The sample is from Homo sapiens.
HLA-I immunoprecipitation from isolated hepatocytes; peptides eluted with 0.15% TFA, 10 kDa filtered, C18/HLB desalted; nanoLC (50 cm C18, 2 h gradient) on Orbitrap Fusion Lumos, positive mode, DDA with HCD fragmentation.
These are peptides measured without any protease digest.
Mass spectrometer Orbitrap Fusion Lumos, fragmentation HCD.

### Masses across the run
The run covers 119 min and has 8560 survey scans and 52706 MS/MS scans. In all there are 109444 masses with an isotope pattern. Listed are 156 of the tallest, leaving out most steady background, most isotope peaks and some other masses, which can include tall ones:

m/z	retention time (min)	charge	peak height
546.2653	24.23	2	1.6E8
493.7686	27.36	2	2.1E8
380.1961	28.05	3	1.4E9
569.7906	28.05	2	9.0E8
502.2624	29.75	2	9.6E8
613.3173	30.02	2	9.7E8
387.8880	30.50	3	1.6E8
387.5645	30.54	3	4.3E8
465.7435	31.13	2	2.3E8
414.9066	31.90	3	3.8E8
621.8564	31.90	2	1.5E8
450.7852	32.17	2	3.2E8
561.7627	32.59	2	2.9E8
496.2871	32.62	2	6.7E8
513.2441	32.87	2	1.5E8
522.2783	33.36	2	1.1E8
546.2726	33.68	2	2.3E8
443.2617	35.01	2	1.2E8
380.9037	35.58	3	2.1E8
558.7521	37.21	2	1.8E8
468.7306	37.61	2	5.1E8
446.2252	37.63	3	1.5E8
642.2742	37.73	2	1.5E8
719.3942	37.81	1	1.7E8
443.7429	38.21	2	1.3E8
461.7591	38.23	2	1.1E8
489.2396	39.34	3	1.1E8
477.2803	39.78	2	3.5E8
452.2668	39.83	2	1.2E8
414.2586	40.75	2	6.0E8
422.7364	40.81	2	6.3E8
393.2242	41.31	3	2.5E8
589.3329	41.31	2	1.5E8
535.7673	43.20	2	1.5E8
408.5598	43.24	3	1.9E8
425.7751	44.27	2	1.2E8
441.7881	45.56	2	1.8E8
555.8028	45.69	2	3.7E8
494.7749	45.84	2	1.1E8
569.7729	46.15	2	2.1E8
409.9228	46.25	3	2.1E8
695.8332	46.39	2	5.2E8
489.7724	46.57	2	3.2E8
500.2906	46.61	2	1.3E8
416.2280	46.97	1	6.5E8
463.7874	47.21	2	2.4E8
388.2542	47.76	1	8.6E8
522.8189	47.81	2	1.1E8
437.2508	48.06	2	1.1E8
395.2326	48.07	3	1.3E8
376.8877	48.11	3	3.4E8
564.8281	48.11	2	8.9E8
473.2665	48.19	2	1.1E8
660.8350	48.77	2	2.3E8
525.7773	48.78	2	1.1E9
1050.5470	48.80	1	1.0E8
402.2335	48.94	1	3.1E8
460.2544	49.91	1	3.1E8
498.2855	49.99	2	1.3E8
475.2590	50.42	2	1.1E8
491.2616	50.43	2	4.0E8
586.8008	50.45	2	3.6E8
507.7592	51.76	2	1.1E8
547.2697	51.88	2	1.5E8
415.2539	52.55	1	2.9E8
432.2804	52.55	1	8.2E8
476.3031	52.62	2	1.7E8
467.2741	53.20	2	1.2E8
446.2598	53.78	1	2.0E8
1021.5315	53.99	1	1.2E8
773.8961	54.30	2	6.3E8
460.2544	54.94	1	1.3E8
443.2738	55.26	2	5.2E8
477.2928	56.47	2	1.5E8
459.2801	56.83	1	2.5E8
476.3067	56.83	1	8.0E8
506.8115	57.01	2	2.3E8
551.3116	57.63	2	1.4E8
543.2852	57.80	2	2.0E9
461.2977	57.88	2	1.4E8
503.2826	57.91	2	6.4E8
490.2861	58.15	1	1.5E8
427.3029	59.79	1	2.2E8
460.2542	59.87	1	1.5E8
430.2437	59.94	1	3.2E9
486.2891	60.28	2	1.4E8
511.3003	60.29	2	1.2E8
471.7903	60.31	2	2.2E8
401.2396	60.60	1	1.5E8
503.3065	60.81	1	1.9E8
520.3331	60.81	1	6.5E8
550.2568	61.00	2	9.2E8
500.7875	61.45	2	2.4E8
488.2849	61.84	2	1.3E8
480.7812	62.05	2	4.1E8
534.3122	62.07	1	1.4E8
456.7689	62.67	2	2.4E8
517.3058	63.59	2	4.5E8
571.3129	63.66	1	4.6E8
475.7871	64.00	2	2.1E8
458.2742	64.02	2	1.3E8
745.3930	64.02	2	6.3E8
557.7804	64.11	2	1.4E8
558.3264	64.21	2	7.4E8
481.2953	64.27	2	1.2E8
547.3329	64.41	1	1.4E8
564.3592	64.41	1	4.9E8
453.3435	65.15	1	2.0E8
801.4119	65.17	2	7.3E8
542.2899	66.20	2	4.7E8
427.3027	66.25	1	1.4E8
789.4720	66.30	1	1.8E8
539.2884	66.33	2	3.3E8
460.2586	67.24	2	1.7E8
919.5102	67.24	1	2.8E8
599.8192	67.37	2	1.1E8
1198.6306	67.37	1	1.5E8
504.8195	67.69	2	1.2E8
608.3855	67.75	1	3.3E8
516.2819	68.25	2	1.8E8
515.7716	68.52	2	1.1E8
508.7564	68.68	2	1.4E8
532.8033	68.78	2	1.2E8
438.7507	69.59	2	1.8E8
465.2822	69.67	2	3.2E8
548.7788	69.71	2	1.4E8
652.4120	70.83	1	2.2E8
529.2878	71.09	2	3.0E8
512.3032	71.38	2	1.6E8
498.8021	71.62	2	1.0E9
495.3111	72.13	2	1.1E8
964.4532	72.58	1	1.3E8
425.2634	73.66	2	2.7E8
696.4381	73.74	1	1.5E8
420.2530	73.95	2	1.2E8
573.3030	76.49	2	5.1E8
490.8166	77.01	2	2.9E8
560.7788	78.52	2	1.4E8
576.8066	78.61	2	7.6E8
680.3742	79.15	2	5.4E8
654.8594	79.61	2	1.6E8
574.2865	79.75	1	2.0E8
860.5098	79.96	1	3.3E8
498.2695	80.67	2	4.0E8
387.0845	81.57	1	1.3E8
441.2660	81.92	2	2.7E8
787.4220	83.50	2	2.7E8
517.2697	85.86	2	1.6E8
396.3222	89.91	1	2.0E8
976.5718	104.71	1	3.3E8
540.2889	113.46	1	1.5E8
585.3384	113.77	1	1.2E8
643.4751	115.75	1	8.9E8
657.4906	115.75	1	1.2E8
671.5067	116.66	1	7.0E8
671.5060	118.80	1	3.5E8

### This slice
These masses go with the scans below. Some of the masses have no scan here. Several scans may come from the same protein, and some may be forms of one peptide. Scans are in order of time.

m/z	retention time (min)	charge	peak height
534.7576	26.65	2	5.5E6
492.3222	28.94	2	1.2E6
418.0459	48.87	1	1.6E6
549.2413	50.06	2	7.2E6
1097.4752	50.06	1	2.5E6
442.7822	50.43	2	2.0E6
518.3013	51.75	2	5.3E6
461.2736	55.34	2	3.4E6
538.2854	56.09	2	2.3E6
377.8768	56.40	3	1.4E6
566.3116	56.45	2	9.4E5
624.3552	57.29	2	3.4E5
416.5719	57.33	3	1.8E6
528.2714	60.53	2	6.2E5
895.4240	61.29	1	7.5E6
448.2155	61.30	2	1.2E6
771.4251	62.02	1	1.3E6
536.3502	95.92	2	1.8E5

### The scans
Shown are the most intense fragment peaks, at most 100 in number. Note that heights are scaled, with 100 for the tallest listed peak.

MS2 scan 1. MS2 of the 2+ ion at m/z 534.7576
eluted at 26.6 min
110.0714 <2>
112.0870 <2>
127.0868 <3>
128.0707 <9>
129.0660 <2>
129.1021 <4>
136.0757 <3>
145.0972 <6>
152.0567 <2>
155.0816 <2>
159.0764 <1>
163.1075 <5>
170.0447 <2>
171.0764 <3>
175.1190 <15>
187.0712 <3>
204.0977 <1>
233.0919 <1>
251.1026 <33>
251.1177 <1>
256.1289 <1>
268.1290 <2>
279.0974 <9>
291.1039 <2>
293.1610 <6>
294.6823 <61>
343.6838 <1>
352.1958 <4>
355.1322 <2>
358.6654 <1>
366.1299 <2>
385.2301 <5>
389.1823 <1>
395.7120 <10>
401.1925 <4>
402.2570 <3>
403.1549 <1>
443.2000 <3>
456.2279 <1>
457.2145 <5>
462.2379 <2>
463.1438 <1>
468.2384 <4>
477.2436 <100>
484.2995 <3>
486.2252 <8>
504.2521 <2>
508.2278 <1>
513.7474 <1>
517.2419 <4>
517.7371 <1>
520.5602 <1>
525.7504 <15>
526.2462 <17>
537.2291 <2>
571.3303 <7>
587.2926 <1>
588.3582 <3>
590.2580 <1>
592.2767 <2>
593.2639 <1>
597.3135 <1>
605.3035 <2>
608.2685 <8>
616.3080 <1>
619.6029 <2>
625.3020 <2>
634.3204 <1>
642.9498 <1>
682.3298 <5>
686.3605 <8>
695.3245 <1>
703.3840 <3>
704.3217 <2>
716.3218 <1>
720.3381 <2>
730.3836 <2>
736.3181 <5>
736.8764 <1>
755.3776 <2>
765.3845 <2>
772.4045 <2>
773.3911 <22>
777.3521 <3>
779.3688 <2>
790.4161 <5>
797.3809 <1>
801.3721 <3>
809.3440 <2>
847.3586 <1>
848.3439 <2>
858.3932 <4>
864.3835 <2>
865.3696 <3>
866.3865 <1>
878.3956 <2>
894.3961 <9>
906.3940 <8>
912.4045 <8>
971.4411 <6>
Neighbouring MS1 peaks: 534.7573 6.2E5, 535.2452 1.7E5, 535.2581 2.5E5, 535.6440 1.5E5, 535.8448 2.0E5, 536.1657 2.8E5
Rank 1: DYSDSVARR (confidence 0.99)
From: Transmembrane anterior posterior transformation protein 1 homolog (TAPT1, Q6NXT6)
Annotated peaks:
  112.0870 R-NH3 immonium
  136.0757 Y immonium
  175.1190 y1
  251.1026 a2
  279.0974 b2
  294.6823 y5++
  343.6838 y6-NH3++
  352.1958 y6++
  366.1299 b3
  385.2301 y3-NH3
  395.7120 y7++
  402.2570 y3
  463.1438 b4-H2O
  468.2384 y8-H2O++
  477.2436 y8++
  484.2995 y4-NH3
  525.7504 parent-H2O++
  526.2462 parent-NH3++
  571.3303 y5-NH3
  588.3582 y5
  686.3605 y6-NH3
  703.3840 y6
  772.4045 y7-H2O
  773.3911 y7-NH3
  790.4161 y7
  894.3961 b8

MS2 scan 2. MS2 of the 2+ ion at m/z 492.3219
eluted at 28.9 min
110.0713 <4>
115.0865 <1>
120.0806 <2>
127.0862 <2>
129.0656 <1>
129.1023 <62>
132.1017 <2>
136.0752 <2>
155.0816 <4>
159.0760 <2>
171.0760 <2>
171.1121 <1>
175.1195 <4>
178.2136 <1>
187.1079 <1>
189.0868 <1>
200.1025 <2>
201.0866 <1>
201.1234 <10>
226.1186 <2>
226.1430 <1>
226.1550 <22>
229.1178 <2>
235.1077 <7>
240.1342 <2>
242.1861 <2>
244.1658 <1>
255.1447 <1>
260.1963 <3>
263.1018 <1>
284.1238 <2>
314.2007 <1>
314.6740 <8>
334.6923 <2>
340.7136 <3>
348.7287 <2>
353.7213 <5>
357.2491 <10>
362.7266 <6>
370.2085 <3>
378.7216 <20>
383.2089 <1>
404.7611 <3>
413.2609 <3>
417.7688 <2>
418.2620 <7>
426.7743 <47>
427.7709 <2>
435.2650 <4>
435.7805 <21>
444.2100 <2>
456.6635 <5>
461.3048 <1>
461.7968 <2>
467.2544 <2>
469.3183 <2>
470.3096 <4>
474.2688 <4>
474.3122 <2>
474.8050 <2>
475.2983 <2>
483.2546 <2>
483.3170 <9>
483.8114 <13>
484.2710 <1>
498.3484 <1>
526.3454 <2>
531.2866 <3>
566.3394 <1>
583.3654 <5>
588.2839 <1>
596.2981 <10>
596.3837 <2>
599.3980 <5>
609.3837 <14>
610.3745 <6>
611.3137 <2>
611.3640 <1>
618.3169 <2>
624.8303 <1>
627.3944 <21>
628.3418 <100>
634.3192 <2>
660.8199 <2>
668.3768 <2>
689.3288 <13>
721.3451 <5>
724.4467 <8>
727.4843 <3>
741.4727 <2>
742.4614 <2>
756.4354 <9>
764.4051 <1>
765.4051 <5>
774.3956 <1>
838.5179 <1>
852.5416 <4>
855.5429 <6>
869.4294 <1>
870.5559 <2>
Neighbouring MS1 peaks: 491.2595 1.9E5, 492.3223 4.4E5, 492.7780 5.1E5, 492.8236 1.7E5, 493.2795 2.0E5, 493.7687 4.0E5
Rank 1: KQRLTPKL (confidence 0.99)
From: Nucleolar complex protein 2 homolog (NOC2L, Q9Y3T9)
Annotated peaks:
  132.1017 y1
  240.1342 b2-NH3
  242.1861 y2-H2O
  260.1963 y2
  314.2007 b5++
  353.7213 b6-H2O++
  357.2491 y3
  362.7266 b6++
  413.2609 b3
  417.7688 b7-H2O++
  418.2620 b7-NH3++
  426.7743 b7++
  483.3170 parent-H2O++
  483.8114 parent-NH3++
  498.3484 a4
  526.3454 b4
  599.3980 a5
  609.3837 b5-H2O
  627.3944 b5
  724.4467 b6
  727.4843 y6
  838.5179 y7-NH3
  852.5416 b7
  855.5429 y7

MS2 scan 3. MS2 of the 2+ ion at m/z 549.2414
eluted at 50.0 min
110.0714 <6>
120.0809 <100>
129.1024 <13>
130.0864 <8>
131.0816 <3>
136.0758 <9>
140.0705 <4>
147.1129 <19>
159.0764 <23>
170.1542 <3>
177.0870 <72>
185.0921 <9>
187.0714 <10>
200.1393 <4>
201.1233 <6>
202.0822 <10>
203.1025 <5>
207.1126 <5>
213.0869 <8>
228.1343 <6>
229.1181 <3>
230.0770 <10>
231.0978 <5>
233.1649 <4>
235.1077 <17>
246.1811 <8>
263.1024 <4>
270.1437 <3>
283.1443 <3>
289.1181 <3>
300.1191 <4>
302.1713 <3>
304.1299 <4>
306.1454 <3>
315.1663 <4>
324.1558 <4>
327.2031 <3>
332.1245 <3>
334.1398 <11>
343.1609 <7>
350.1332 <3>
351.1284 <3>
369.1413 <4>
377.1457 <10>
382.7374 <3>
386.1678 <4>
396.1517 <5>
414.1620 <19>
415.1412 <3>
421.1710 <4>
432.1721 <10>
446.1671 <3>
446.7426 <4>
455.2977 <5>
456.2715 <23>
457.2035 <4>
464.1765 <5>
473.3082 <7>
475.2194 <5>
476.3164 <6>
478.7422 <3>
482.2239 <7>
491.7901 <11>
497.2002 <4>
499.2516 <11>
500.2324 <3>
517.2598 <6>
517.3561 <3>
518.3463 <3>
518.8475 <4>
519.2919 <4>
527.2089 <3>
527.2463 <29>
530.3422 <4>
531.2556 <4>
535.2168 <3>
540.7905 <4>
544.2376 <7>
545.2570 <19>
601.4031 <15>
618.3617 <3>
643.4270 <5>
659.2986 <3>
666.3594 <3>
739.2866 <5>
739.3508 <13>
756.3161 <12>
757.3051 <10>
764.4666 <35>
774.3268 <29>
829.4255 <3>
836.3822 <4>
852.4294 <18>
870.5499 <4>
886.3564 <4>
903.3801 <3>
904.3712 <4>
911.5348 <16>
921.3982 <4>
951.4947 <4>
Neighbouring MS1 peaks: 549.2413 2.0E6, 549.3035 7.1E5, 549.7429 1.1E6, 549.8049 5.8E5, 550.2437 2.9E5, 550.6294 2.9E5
Rank 1: ETSNINDFSA (confidence 0.99)
From: Glutamine synthetase (GLUL, P15104)
Annotated peaks:
  120.0809 F immonium
  159.0764 y2-H2O
  177.0870 y2
  200.1393 int. NI-CO
  202.0822 int. SN
  203.1025 a2
  207.1126 int. FS-CO
  213.0869 b2-H2O
  228.1343 int. NI
  230.0770 int. ND
  231.0978 b2
  235.1077 int. FS
  263.1024 int. DF
  300.1191 b3-H2O
  306.1454 y3-H2O
  315.1663 int. SNI
  324.1558 y3
  332.1245 int. DFS-H2O
  343.1609 int. IND
  350.1332 int. DFS
  377.1457 int. NDF
  414.1620 b4-H2O
  421.1710 y4-H2O
  432.1721 b4
  457.2035 int. NIND
  464.1765 int. NDFS
  517.2598 a5
  527.2463 b5-H2O
  535.2168 y5-H2O
  545.2570 b5
  659.2986 b6
  756.3161 b7-H2O
  757.3051 b7-NH3
  774.3268 b7
  903.3801 b8-H2O
  904.3712 b8-NH3
  921.3982 b8

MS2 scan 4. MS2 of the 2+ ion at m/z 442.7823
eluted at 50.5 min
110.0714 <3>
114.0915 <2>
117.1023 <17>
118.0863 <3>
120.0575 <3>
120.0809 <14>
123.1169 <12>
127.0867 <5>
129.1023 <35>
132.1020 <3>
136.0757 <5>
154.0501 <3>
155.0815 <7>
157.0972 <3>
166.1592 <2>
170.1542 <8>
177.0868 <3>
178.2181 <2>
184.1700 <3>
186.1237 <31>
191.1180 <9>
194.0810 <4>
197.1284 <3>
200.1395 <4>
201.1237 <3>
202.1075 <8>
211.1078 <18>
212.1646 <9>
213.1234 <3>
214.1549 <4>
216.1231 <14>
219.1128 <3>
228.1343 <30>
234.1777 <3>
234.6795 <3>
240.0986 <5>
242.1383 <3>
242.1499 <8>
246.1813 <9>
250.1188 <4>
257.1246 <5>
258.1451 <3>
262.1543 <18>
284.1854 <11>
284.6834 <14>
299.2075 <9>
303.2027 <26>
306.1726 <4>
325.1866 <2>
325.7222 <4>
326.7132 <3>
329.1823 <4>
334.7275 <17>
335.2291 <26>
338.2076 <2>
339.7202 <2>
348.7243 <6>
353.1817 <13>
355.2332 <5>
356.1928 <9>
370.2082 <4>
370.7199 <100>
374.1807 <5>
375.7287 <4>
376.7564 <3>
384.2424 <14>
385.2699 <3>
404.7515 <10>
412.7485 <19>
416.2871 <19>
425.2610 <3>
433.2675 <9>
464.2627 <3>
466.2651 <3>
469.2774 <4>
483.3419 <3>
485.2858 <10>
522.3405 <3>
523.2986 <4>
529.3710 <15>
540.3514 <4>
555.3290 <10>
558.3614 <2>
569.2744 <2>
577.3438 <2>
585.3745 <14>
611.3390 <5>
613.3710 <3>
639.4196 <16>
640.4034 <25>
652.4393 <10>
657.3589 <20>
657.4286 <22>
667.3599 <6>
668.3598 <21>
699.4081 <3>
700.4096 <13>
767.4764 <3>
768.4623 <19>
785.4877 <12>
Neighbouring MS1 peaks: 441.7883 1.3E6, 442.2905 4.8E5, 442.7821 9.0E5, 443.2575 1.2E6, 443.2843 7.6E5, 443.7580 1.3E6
Rank 1: VQQLLGKV (confidence 0.99)
From: Nucleolar complex protein 2 homolog (NOC2L, Q9Y3T9)
Annotated peaks:
  118.0863 y1
  200.1395 a2
  211.1078 b2-NH3
  228.1343 b2
  246.1813 y2
  299.2075 int. LGK
  303.2027 y3
  355.2332 int. QLL
  356.1928 b3
  370.2082 int. QQL
  375.7287 b7-NH3++
  384.2424 b7++
  416.2871 y4
  469.2774 b4
  529.3710 y5
  640.4034 y6-NH3
  657.4286 y6
  767.4764 b7
  768.4623 y7-NH3
  785.4877 y7

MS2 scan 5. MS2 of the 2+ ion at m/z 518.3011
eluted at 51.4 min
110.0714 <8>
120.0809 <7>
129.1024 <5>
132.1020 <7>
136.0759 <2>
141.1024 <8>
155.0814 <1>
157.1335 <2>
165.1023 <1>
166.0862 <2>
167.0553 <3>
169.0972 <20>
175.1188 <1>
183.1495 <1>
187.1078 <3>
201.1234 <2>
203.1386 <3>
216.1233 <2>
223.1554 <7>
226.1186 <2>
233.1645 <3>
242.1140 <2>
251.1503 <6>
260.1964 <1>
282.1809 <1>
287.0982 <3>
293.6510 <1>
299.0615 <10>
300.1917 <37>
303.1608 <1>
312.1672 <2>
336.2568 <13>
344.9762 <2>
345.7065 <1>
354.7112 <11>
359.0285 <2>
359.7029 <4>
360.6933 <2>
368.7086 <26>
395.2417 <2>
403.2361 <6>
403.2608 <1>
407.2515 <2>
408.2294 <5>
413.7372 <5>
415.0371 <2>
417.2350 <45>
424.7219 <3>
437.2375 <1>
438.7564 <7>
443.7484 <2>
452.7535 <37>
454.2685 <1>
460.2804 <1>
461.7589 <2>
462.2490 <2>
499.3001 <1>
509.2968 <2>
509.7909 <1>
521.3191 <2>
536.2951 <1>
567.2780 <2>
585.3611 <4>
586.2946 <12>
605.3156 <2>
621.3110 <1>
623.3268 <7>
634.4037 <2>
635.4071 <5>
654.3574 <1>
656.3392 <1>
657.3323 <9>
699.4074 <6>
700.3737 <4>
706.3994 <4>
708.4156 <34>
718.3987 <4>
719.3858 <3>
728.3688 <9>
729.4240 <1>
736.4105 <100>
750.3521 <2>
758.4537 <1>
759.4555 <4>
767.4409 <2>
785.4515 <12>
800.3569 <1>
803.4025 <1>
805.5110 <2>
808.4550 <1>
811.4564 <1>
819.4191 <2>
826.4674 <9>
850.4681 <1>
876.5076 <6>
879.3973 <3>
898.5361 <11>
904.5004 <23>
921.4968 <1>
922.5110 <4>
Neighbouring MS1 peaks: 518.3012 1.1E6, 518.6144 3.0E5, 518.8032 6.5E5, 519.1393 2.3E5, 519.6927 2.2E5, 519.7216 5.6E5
Rank 1: HIRESLPAL (confidence 0.99)
From: Dynamin-2 (DNM2, P50570)
Annotated peaks:
  110.0714 H immonium
  132.1020 y1
  141.1024 int. PA-CO
  169.0972 int. PA
  201.1234 int. SL
  203.1386 y2
  223.1554 a2
  251.1503 b2
  282.1809 y3-H2O
  300.1917 y3
  303.1608 b5-H2O++
  312.1672 b5++
  359.7029 b6-H2O++
  368.7086 b6++
  407.2515 b3
  408.2294 b7-H2O++
  417.2350 b7++
  443.7484 b8-H2O++
  452.7535 b8++
  509.2968 parent-H2O++
  509.7909 parent-NH3++
  536.2951 b4
  605.3156 b5-H2O
  623.3268 b5
  708.4156 a6
  718.3987 b6-H2O
  719.3858 b6-NH3
  736.4105 b6
  767.4409 y7-H2O
  785.4515 y7
  876.5076 a8
  898.5361 y8
  904.5004 b8

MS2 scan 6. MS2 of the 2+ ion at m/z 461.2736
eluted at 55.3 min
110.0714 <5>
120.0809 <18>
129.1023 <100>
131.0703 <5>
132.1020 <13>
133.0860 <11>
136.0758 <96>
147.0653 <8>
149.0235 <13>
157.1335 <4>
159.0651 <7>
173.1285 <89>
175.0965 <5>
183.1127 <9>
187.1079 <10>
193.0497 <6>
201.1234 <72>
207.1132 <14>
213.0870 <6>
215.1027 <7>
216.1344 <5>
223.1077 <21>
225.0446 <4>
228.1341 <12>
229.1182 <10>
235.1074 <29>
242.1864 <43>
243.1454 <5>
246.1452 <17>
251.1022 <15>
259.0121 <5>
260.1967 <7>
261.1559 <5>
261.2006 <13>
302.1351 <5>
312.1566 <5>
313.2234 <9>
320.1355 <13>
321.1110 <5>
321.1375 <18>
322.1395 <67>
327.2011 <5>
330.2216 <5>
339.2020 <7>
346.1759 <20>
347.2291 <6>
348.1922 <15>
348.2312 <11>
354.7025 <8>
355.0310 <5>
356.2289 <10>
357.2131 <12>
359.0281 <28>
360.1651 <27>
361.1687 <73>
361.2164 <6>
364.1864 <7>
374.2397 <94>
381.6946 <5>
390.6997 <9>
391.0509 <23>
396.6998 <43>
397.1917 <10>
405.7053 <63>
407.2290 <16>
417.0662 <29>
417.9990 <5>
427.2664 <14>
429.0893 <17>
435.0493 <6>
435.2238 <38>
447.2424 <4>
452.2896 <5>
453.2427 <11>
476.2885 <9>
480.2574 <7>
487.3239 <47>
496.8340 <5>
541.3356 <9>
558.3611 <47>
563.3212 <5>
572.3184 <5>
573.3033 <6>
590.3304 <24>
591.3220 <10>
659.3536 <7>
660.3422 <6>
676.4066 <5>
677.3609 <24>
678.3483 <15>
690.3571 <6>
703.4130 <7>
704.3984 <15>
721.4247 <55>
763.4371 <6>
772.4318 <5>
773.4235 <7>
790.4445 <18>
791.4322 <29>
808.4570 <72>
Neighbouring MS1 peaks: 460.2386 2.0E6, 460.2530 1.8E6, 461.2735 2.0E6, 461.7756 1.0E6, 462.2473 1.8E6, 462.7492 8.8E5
Rank 1: ISYAIKNI (confidence 0.99)
From: Dynamin-2 (DNM2, P50570) (or a close relative)
Annotated peaks:
  132.1020 y1
  136.0758 Y immonium
  173.1285 a2
  183.1127 b2-H2O
  201.1234 b2
  207.1132 int. YA-CO
  223.1077 int. SY-CO
  228.1341 y2-H2O
  229.1182 y2-NH3
  235.1074 int. YA
  242.1864 int. IK
  243.1454 int. KN
  246.1452 y2
  251.1022 int. SY
  313.2234 int. AIK
  322.1395 int. SYA
  346.1759 b3-H2O
  348.1922 int. YAI
  356.2289 y3-H2O
  357.2131 y3-NH3
  361.2164 y6++
  364.1864 b3
  374.2397 y3
  407.2290 a4
  427.2664 int. AIKN
  435.2238 b4
  476.2885 int. YAIK
  487.3239 y4
  541.3356 y5-NH3
  558.3611 y5
  676.4066 b6
  704.3984 y6-NH3
  721.4247 y6
  772.4318 b7-H2O
  773.4235 b7-NH3
  790.4445 b7
  791.4322 y7-NH3
  808.4570 y7

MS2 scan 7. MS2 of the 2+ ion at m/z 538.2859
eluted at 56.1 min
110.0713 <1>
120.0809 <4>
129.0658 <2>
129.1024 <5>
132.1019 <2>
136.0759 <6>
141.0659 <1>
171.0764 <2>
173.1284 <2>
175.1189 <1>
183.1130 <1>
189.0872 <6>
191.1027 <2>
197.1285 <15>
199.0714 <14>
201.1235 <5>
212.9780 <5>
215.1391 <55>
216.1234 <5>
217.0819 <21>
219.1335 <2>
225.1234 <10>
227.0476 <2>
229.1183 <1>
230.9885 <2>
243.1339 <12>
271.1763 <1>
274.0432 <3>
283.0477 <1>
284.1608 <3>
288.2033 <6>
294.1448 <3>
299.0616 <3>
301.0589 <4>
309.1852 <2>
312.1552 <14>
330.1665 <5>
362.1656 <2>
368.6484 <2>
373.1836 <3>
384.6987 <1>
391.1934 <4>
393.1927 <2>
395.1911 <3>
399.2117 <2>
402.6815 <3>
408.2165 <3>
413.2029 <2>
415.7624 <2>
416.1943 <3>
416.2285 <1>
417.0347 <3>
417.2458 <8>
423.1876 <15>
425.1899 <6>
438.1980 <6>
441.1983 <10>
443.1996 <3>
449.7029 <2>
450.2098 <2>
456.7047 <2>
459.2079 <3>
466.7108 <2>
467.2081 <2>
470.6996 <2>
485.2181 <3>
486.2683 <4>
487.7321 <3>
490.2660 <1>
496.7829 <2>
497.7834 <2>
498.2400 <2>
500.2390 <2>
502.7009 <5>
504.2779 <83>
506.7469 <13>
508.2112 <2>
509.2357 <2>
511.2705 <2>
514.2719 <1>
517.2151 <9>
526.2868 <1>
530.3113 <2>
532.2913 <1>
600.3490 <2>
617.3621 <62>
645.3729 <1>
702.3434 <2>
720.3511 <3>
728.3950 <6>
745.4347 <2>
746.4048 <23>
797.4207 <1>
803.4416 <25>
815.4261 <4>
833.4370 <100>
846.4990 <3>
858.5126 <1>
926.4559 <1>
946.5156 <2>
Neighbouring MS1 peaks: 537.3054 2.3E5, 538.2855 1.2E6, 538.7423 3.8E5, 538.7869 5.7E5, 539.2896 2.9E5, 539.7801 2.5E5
Rank 1: ELSEISERL (confidence 0.99)
From: Kanadaptin (SLC4A1AP, Q9BWU0)
Annotated peaks:
  132.1019 y1
  173.1284 int. LS-CO
  183.1130 int. LS-H2O
  189.0872 int. SE-CO
  199.0714 int. SE-H2O
  201.1235 int. LS
  215.1391 a2
  217.0819 int. SE
  225.1234 b2-H2O
  243.1339 b2
  271.1763 y2-NH3
  288.2033 y2
  309.1852 y5++
  312.1552 b3-H2O
  330.1665 b3
  373.1836 int. SER
  408.2165 y7-H2O++
  417.2458 y3
  441.1983 b4-H2O
  459.2079 b4
  486.2683 y4-H2O
  504.2779 y4
  617.3621 y5
  728.3950 y6-H2O
  746.4048 y6
  815.4261 y7-H2O
  833.4370 y7
  926.4559 b8-H2O
  946.5156 y8

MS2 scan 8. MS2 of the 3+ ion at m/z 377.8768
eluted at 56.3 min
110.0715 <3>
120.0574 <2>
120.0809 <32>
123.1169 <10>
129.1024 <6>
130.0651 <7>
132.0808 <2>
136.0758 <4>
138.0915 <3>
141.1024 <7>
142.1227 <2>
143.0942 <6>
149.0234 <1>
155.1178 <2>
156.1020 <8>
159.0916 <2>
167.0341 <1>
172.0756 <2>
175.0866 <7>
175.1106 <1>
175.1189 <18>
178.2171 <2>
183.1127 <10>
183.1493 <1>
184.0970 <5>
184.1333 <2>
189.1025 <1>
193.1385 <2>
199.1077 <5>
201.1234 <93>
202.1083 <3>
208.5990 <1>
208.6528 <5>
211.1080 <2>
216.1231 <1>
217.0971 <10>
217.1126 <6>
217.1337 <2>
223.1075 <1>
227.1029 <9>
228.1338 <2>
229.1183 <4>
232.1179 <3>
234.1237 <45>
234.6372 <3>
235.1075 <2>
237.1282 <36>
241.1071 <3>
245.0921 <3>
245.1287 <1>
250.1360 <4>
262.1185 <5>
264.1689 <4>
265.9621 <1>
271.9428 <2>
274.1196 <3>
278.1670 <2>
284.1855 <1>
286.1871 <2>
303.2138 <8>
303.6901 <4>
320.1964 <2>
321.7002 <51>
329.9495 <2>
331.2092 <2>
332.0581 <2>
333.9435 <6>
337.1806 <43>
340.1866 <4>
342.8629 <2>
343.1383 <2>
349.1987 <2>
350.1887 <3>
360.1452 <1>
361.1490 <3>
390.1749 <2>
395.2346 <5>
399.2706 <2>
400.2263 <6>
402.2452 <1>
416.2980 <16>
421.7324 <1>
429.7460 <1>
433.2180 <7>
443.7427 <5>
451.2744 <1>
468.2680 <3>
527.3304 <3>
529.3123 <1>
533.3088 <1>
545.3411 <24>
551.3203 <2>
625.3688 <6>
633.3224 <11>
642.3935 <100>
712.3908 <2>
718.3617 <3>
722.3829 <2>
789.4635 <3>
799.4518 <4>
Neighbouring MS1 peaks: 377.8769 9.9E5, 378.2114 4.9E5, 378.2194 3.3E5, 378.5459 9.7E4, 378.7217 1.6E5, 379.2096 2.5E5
Rank 1: DLNFPEIKR (confidence 0.99)
From: Nucleolar complex protein 2 homolog (NOC2L, Q9Y3T9)
Annotated peaks:
  120.0809 F immonium
  175.1189 y1
  199.1077 int. PE-CO
  201.1234 a2
  208.6528 y3++
  211.1080 b2-H2O
  217.1337 int. FP-CO
  227.1029 int. PE
  228.1338 int. LN
  229.1183 b2
  234.1237 int. NF-CO
  245.1287 int. FP
  262.1185 int. NF
  264.1689 y4-H2O++
  286.1871 y2-NH3
  303.2138 y2
  321.7002 y5++
  340.1866 int. PEI
  395.2346 y6++
  399.2706 y3-NH3
  416.2980 y3
  443.7427 y7-NH3++
  527.3304 y4-H2O
  545.3411 y4
  625.3688 y5-NH3
  642.3935 y5
  789.4635 y6

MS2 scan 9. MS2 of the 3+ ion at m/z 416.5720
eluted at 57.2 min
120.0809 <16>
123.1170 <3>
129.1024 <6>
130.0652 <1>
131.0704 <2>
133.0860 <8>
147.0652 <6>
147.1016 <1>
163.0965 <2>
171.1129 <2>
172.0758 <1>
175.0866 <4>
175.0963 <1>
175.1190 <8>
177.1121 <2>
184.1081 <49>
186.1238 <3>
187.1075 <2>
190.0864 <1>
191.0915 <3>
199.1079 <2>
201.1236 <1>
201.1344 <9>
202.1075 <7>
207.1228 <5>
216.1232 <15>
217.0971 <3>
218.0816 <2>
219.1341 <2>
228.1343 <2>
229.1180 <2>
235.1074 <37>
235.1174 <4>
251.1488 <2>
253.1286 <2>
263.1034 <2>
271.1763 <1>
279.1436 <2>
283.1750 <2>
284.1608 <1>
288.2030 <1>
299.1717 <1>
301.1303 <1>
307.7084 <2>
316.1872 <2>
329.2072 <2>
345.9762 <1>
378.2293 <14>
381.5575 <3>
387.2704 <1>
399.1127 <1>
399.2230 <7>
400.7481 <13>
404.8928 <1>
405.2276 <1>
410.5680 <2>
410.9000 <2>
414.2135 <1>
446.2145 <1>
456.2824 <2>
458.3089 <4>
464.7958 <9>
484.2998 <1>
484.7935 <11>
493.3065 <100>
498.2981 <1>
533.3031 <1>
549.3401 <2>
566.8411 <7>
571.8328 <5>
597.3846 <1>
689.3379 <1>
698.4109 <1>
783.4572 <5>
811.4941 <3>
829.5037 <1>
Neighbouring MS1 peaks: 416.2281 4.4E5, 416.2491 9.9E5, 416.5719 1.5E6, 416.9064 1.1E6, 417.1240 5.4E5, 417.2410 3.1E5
Rank 1: DFGKWRAVLR (confidence 0.99)
From: Fructose-bisphosphate aldolase B (ALDOB, P05062)
Annotated peaks:
  120.0809 F immonium
  171.1129 int. AV
  175.1190 y1
  186.1238 int. GK
  235.1074 a2
  263.1034 b2
  271.1763 y2-NH3
  288.2030 y2
  307.7084 y5++
  329.2072 y8+++
  378.2293 y9+++
  387.2704 y3
  400.7481 y6++
  410.5680 parent-H2O+++
  410.9000 parent-NH3+++
  456.2824 y7-NH3++
  458.3089 y4
  464.7958 y7++
  484.7935 y8-NH3++
  493.3065 y8++
  566.8411 y9++
  597.3846 y5-NH3
  783.4572 y6-NH3

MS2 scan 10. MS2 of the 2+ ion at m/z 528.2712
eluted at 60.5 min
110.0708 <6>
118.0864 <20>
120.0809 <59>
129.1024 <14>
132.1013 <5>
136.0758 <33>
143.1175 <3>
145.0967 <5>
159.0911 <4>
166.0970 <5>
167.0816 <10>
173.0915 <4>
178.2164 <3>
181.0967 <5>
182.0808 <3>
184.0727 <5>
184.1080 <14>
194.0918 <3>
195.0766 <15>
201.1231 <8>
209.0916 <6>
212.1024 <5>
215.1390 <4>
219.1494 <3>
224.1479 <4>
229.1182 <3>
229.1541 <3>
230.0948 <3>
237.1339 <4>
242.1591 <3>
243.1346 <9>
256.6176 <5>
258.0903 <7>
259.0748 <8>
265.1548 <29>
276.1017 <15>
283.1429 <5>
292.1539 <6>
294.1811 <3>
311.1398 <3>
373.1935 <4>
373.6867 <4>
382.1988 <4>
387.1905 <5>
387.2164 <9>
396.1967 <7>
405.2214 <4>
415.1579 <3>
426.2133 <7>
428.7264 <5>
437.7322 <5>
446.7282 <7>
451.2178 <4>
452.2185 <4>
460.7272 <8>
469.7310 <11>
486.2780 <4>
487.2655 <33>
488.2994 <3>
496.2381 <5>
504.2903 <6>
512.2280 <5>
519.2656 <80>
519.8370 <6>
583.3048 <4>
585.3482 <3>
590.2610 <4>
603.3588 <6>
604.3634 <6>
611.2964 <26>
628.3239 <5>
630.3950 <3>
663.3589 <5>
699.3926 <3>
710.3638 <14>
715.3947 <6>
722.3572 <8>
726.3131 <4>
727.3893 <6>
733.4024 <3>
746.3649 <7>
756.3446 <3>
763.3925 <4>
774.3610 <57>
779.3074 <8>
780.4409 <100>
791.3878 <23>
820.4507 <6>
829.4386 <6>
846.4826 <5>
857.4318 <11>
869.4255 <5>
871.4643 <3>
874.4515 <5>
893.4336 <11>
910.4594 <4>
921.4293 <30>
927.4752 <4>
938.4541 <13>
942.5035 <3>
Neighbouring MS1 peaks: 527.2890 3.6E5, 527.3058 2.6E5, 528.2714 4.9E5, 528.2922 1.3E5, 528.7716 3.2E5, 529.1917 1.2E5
Rank 1: QM[+15.9949]PRVYFV (confidence 0.98)
From: Integrin alpha-9 (ITGA9, Q13797)
Annotated peaks:
  118.0864 y1
  120.0809 F immonium
  136.0758 Y immonium
  212.1024 b2-CH4SO
  256.6176 b4-NH3++
  258.0903 b2-H2O
  259.0748 b2-NH3
  265.1548 y2
  276.1017 b2
  283.1429 int. YF-CO
  311.1398 int. YF
  387.1905 b6-H2O++
  396.1967 b6++
  460.7272 b7-H2O++
  469.7310 b7++
  512.2280 b4-NH3
  519.2656 parent-H2O++
  611.2964 b5-NH3
  628.3239 b5
  663.3589 int. PRVYF
  727.3893 b6-CH4SO
  763.3925 a6
  774.3610 b6-NH3
  780.4409 y6
  791.3878 b6
  874.4515 b7-CH4SO
  910.4594 a7
  921.4293 b7-NH3
  927.4752 y7
  938.4541 b7

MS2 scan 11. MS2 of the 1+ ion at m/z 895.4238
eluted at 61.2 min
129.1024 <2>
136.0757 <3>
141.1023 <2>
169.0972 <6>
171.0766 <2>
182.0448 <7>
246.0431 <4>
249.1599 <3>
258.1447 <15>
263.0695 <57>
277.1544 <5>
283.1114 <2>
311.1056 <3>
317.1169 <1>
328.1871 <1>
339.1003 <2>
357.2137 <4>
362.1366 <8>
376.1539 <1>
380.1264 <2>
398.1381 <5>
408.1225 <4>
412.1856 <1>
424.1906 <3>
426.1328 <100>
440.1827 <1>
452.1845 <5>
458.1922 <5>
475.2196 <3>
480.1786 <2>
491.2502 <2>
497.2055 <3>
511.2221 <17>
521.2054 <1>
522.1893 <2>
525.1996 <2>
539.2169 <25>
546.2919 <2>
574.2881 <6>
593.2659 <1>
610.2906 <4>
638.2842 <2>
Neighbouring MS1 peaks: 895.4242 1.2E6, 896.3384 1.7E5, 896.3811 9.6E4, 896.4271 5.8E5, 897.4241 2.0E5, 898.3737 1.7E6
Rank 1: DM[+15.9949]YLVPAA (confidence 0.99)
From: Glutamine synthetase (GLUL, P15104)
Annotated peaks:
  136.0757 Y immonium
  141.1023 int. PA-CO
  169.0972 int. PA
  249.1599 int. YL-CO
  258.1447 y3
  263.0695 b2
  277.1544 int. YL
  283.1114 int. M[+15.9949]Y-CO
  311.1056 int. M[+15.9949]Y
  357.2137 y4
  362.1366 b3-CH4SO
  398.1381 a3
  424.1906 int. M[+15.9949]YL
  426.1328 b3
  475.2196 b4-CH4SO
  511.2221 a4
  521.2054 b4-H2O
  539.2169 b4
  574.2881 b5-CH4SO
  610.2906 a5
  638.2842 b5

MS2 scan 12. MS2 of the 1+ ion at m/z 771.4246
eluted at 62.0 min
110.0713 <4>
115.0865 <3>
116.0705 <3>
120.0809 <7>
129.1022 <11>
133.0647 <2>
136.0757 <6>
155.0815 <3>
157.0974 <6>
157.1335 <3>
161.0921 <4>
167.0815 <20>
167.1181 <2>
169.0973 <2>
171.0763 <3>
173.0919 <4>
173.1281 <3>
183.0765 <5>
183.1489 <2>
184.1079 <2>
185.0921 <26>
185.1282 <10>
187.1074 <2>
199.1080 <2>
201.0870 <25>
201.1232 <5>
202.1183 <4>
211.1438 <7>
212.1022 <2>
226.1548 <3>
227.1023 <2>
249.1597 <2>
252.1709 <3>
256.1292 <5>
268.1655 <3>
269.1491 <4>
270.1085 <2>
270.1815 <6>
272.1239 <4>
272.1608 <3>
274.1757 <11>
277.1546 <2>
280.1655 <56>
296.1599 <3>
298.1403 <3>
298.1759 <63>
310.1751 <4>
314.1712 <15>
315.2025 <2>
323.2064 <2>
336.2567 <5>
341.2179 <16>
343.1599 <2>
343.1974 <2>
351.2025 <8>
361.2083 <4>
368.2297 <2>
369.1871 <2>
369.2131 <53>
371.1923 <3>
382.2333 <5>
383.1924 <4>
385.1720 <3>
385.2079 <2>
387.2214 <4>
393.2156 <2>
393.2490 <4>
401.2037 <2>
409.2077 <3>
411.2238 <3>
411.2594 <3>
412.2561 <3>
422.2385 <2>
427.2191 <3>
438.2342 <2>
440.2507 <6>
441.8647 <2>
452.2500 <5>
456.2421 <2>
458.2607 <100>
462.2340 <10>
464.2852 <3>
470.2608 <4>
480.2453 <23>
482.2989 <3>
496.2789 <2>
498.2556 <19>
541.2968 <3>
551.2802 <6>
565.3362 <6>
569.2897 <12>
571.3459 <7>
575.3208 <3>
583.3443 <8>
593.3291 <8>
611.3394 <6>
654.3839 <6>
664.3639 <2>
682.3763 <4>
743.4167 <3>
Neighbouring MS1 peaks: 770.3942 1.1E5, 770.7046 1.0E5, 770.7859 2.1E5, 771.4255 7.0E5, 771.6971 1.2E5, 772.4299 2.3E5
Rank 1: EALPSLAA (confidence 0.99)
From: MHC class II transactivator (CIITA, P33076)
Annotated peaks:
  161.0921 y2
  173.0919 a2
  201.0870 b2
  272.1608 int. SLA
  274.1757 y3
  280.1655 int. LPS-H2O
  298.1759 int. LPS
  314.1712 b3
  343.1974 y4-H2O
  361.2083 y4
  369.2131 int. ALPS
  393.2156 b4-H2O
  411.2238 b4
  411.2594 int. LPSL
  440.2507 y5-H2O
  458.2607 y5
  470.2608 a5
  480.2453 b5-H2O
  498.2556 b5
  571.3459 y6
  583.3443 a6
  593.3291 b6-H2O
  611.3394 b6
  654.3839 a7
  664.3639 b7-H2O
  682.3763 b7

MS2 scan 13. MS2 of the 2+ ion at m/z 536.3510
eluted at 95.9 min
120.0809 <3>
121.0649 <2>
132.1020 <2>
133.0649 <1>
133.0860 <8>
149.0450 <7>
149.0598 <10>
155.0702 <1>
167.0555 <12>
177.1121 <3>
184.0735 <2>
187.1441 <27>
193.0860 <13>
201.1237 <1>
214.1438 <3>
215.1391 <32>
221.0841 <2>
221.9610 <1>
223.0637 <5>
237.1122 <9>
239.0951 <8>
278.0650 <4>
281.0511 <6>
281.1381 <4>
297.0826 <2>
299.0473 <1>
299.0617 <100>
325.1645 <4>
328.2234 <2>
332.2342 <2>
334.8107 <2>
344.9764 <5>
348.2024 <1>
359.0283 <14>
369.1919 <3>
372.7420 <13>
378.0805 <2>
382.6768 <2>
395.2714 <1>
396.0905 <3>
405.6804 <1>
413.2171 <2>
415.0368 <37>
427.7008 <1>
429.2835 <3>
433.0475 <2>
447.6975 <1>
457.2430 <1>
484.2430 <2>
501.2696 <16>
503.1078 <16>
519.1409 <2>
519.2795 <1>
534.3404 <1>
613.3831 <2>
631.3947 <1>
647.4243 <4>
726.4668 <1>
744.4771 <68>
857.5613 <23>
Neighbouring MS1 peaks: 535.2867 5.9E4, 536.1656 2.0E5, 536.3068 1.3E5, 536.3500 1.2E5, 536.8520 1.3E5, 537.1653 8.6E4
Rank 1: TLLPLRVFL (confidence 0.99)
From: Transmembrane anterior posterior transformation protein 1 homolog (TAPT1, Q6NXT6)
Annotated peaks:
  120.0809 F immonium
  132.1020 y1
  187.1441 a2
  215.1391 b2
  328.2234 b3
  372.7420 y6++
  429.2835 y7++
  534.3404 y4
  613.3831 int. PLRVF
  647.4243 y5
  744.4771 y6
  857.5613 y7

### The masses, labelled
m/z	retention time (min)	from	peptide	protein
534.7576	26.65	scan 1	DYSDSVARR	TAPT1
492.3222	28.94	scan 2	KQRLTPKL	NOC2L
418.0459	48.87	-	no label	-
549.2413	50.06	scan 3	ETSNINDFSA	GLUL
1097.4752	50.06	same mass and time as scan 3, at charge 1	ETSNINDFSA	GLUL
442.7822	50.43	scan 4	VQQLLGKV	NOC2L
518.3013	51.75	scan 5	HIRESLPAL	DNM2
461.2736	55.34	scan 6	ISYAIKNI	DNM2 (or a close relative)
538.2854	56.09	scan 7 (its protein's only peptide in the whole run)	ELSEISERL	SLC4A1AP (rests on one peptide)
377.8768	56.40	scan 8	DLNFPEIKR	NOC2L
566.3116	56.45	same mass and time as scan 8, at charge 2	DLNFPEIKR	NOC2L
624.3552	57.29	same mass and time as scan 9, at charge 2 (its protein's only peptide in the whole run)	DFGKWRAVLR	ALDOB (rests on one peptide)
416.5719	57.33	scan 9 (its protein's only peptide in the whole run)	DFGKWRAVLR	ALDOB (rests on one peptide)
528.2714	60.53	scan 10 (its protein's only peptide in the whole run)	QM[+15.9949]PRVYFV	ITGA9 (rests on one peptide)
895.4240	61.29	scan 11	DM[+15.9949]YLVPAA	GLUL
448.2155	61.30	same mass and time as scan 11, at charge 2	DM[+15.9949]YLVPAA	GLUL
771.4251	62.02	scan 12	EALPSLAA	CIITA
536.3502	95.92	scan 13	TLLPLRVFL	TAPT1

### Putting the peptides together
- Scans 1 and 13: 2 peptides of Transmembrane anterior posterior transformation protein 1 homolog (TAPT1, Q6NXT6). These scans cover residues 128-136 and 393-401 of its 567 residues.
- Scans 2, 4 and 8: 3 peptides of Nucleolar complex protein 2 homolog (NOC2L, Q9Y3T9). These scans cover residues 162-169, 570-577 and 642-650 of its 749 residues.
- Scans 3 and 11: 2 peptides of Glutamine synthetase (GLUL, P15104). These scans cover residues 76-83 and 305-314 of its 373 residues.
- Scans 5 and 6: 2 peptides of Dynamin-2 (DNM2, P50570). These scans cover residues 288-296 and 388-395 of its 870 residues. 1 of the peptides could also come from a close relative.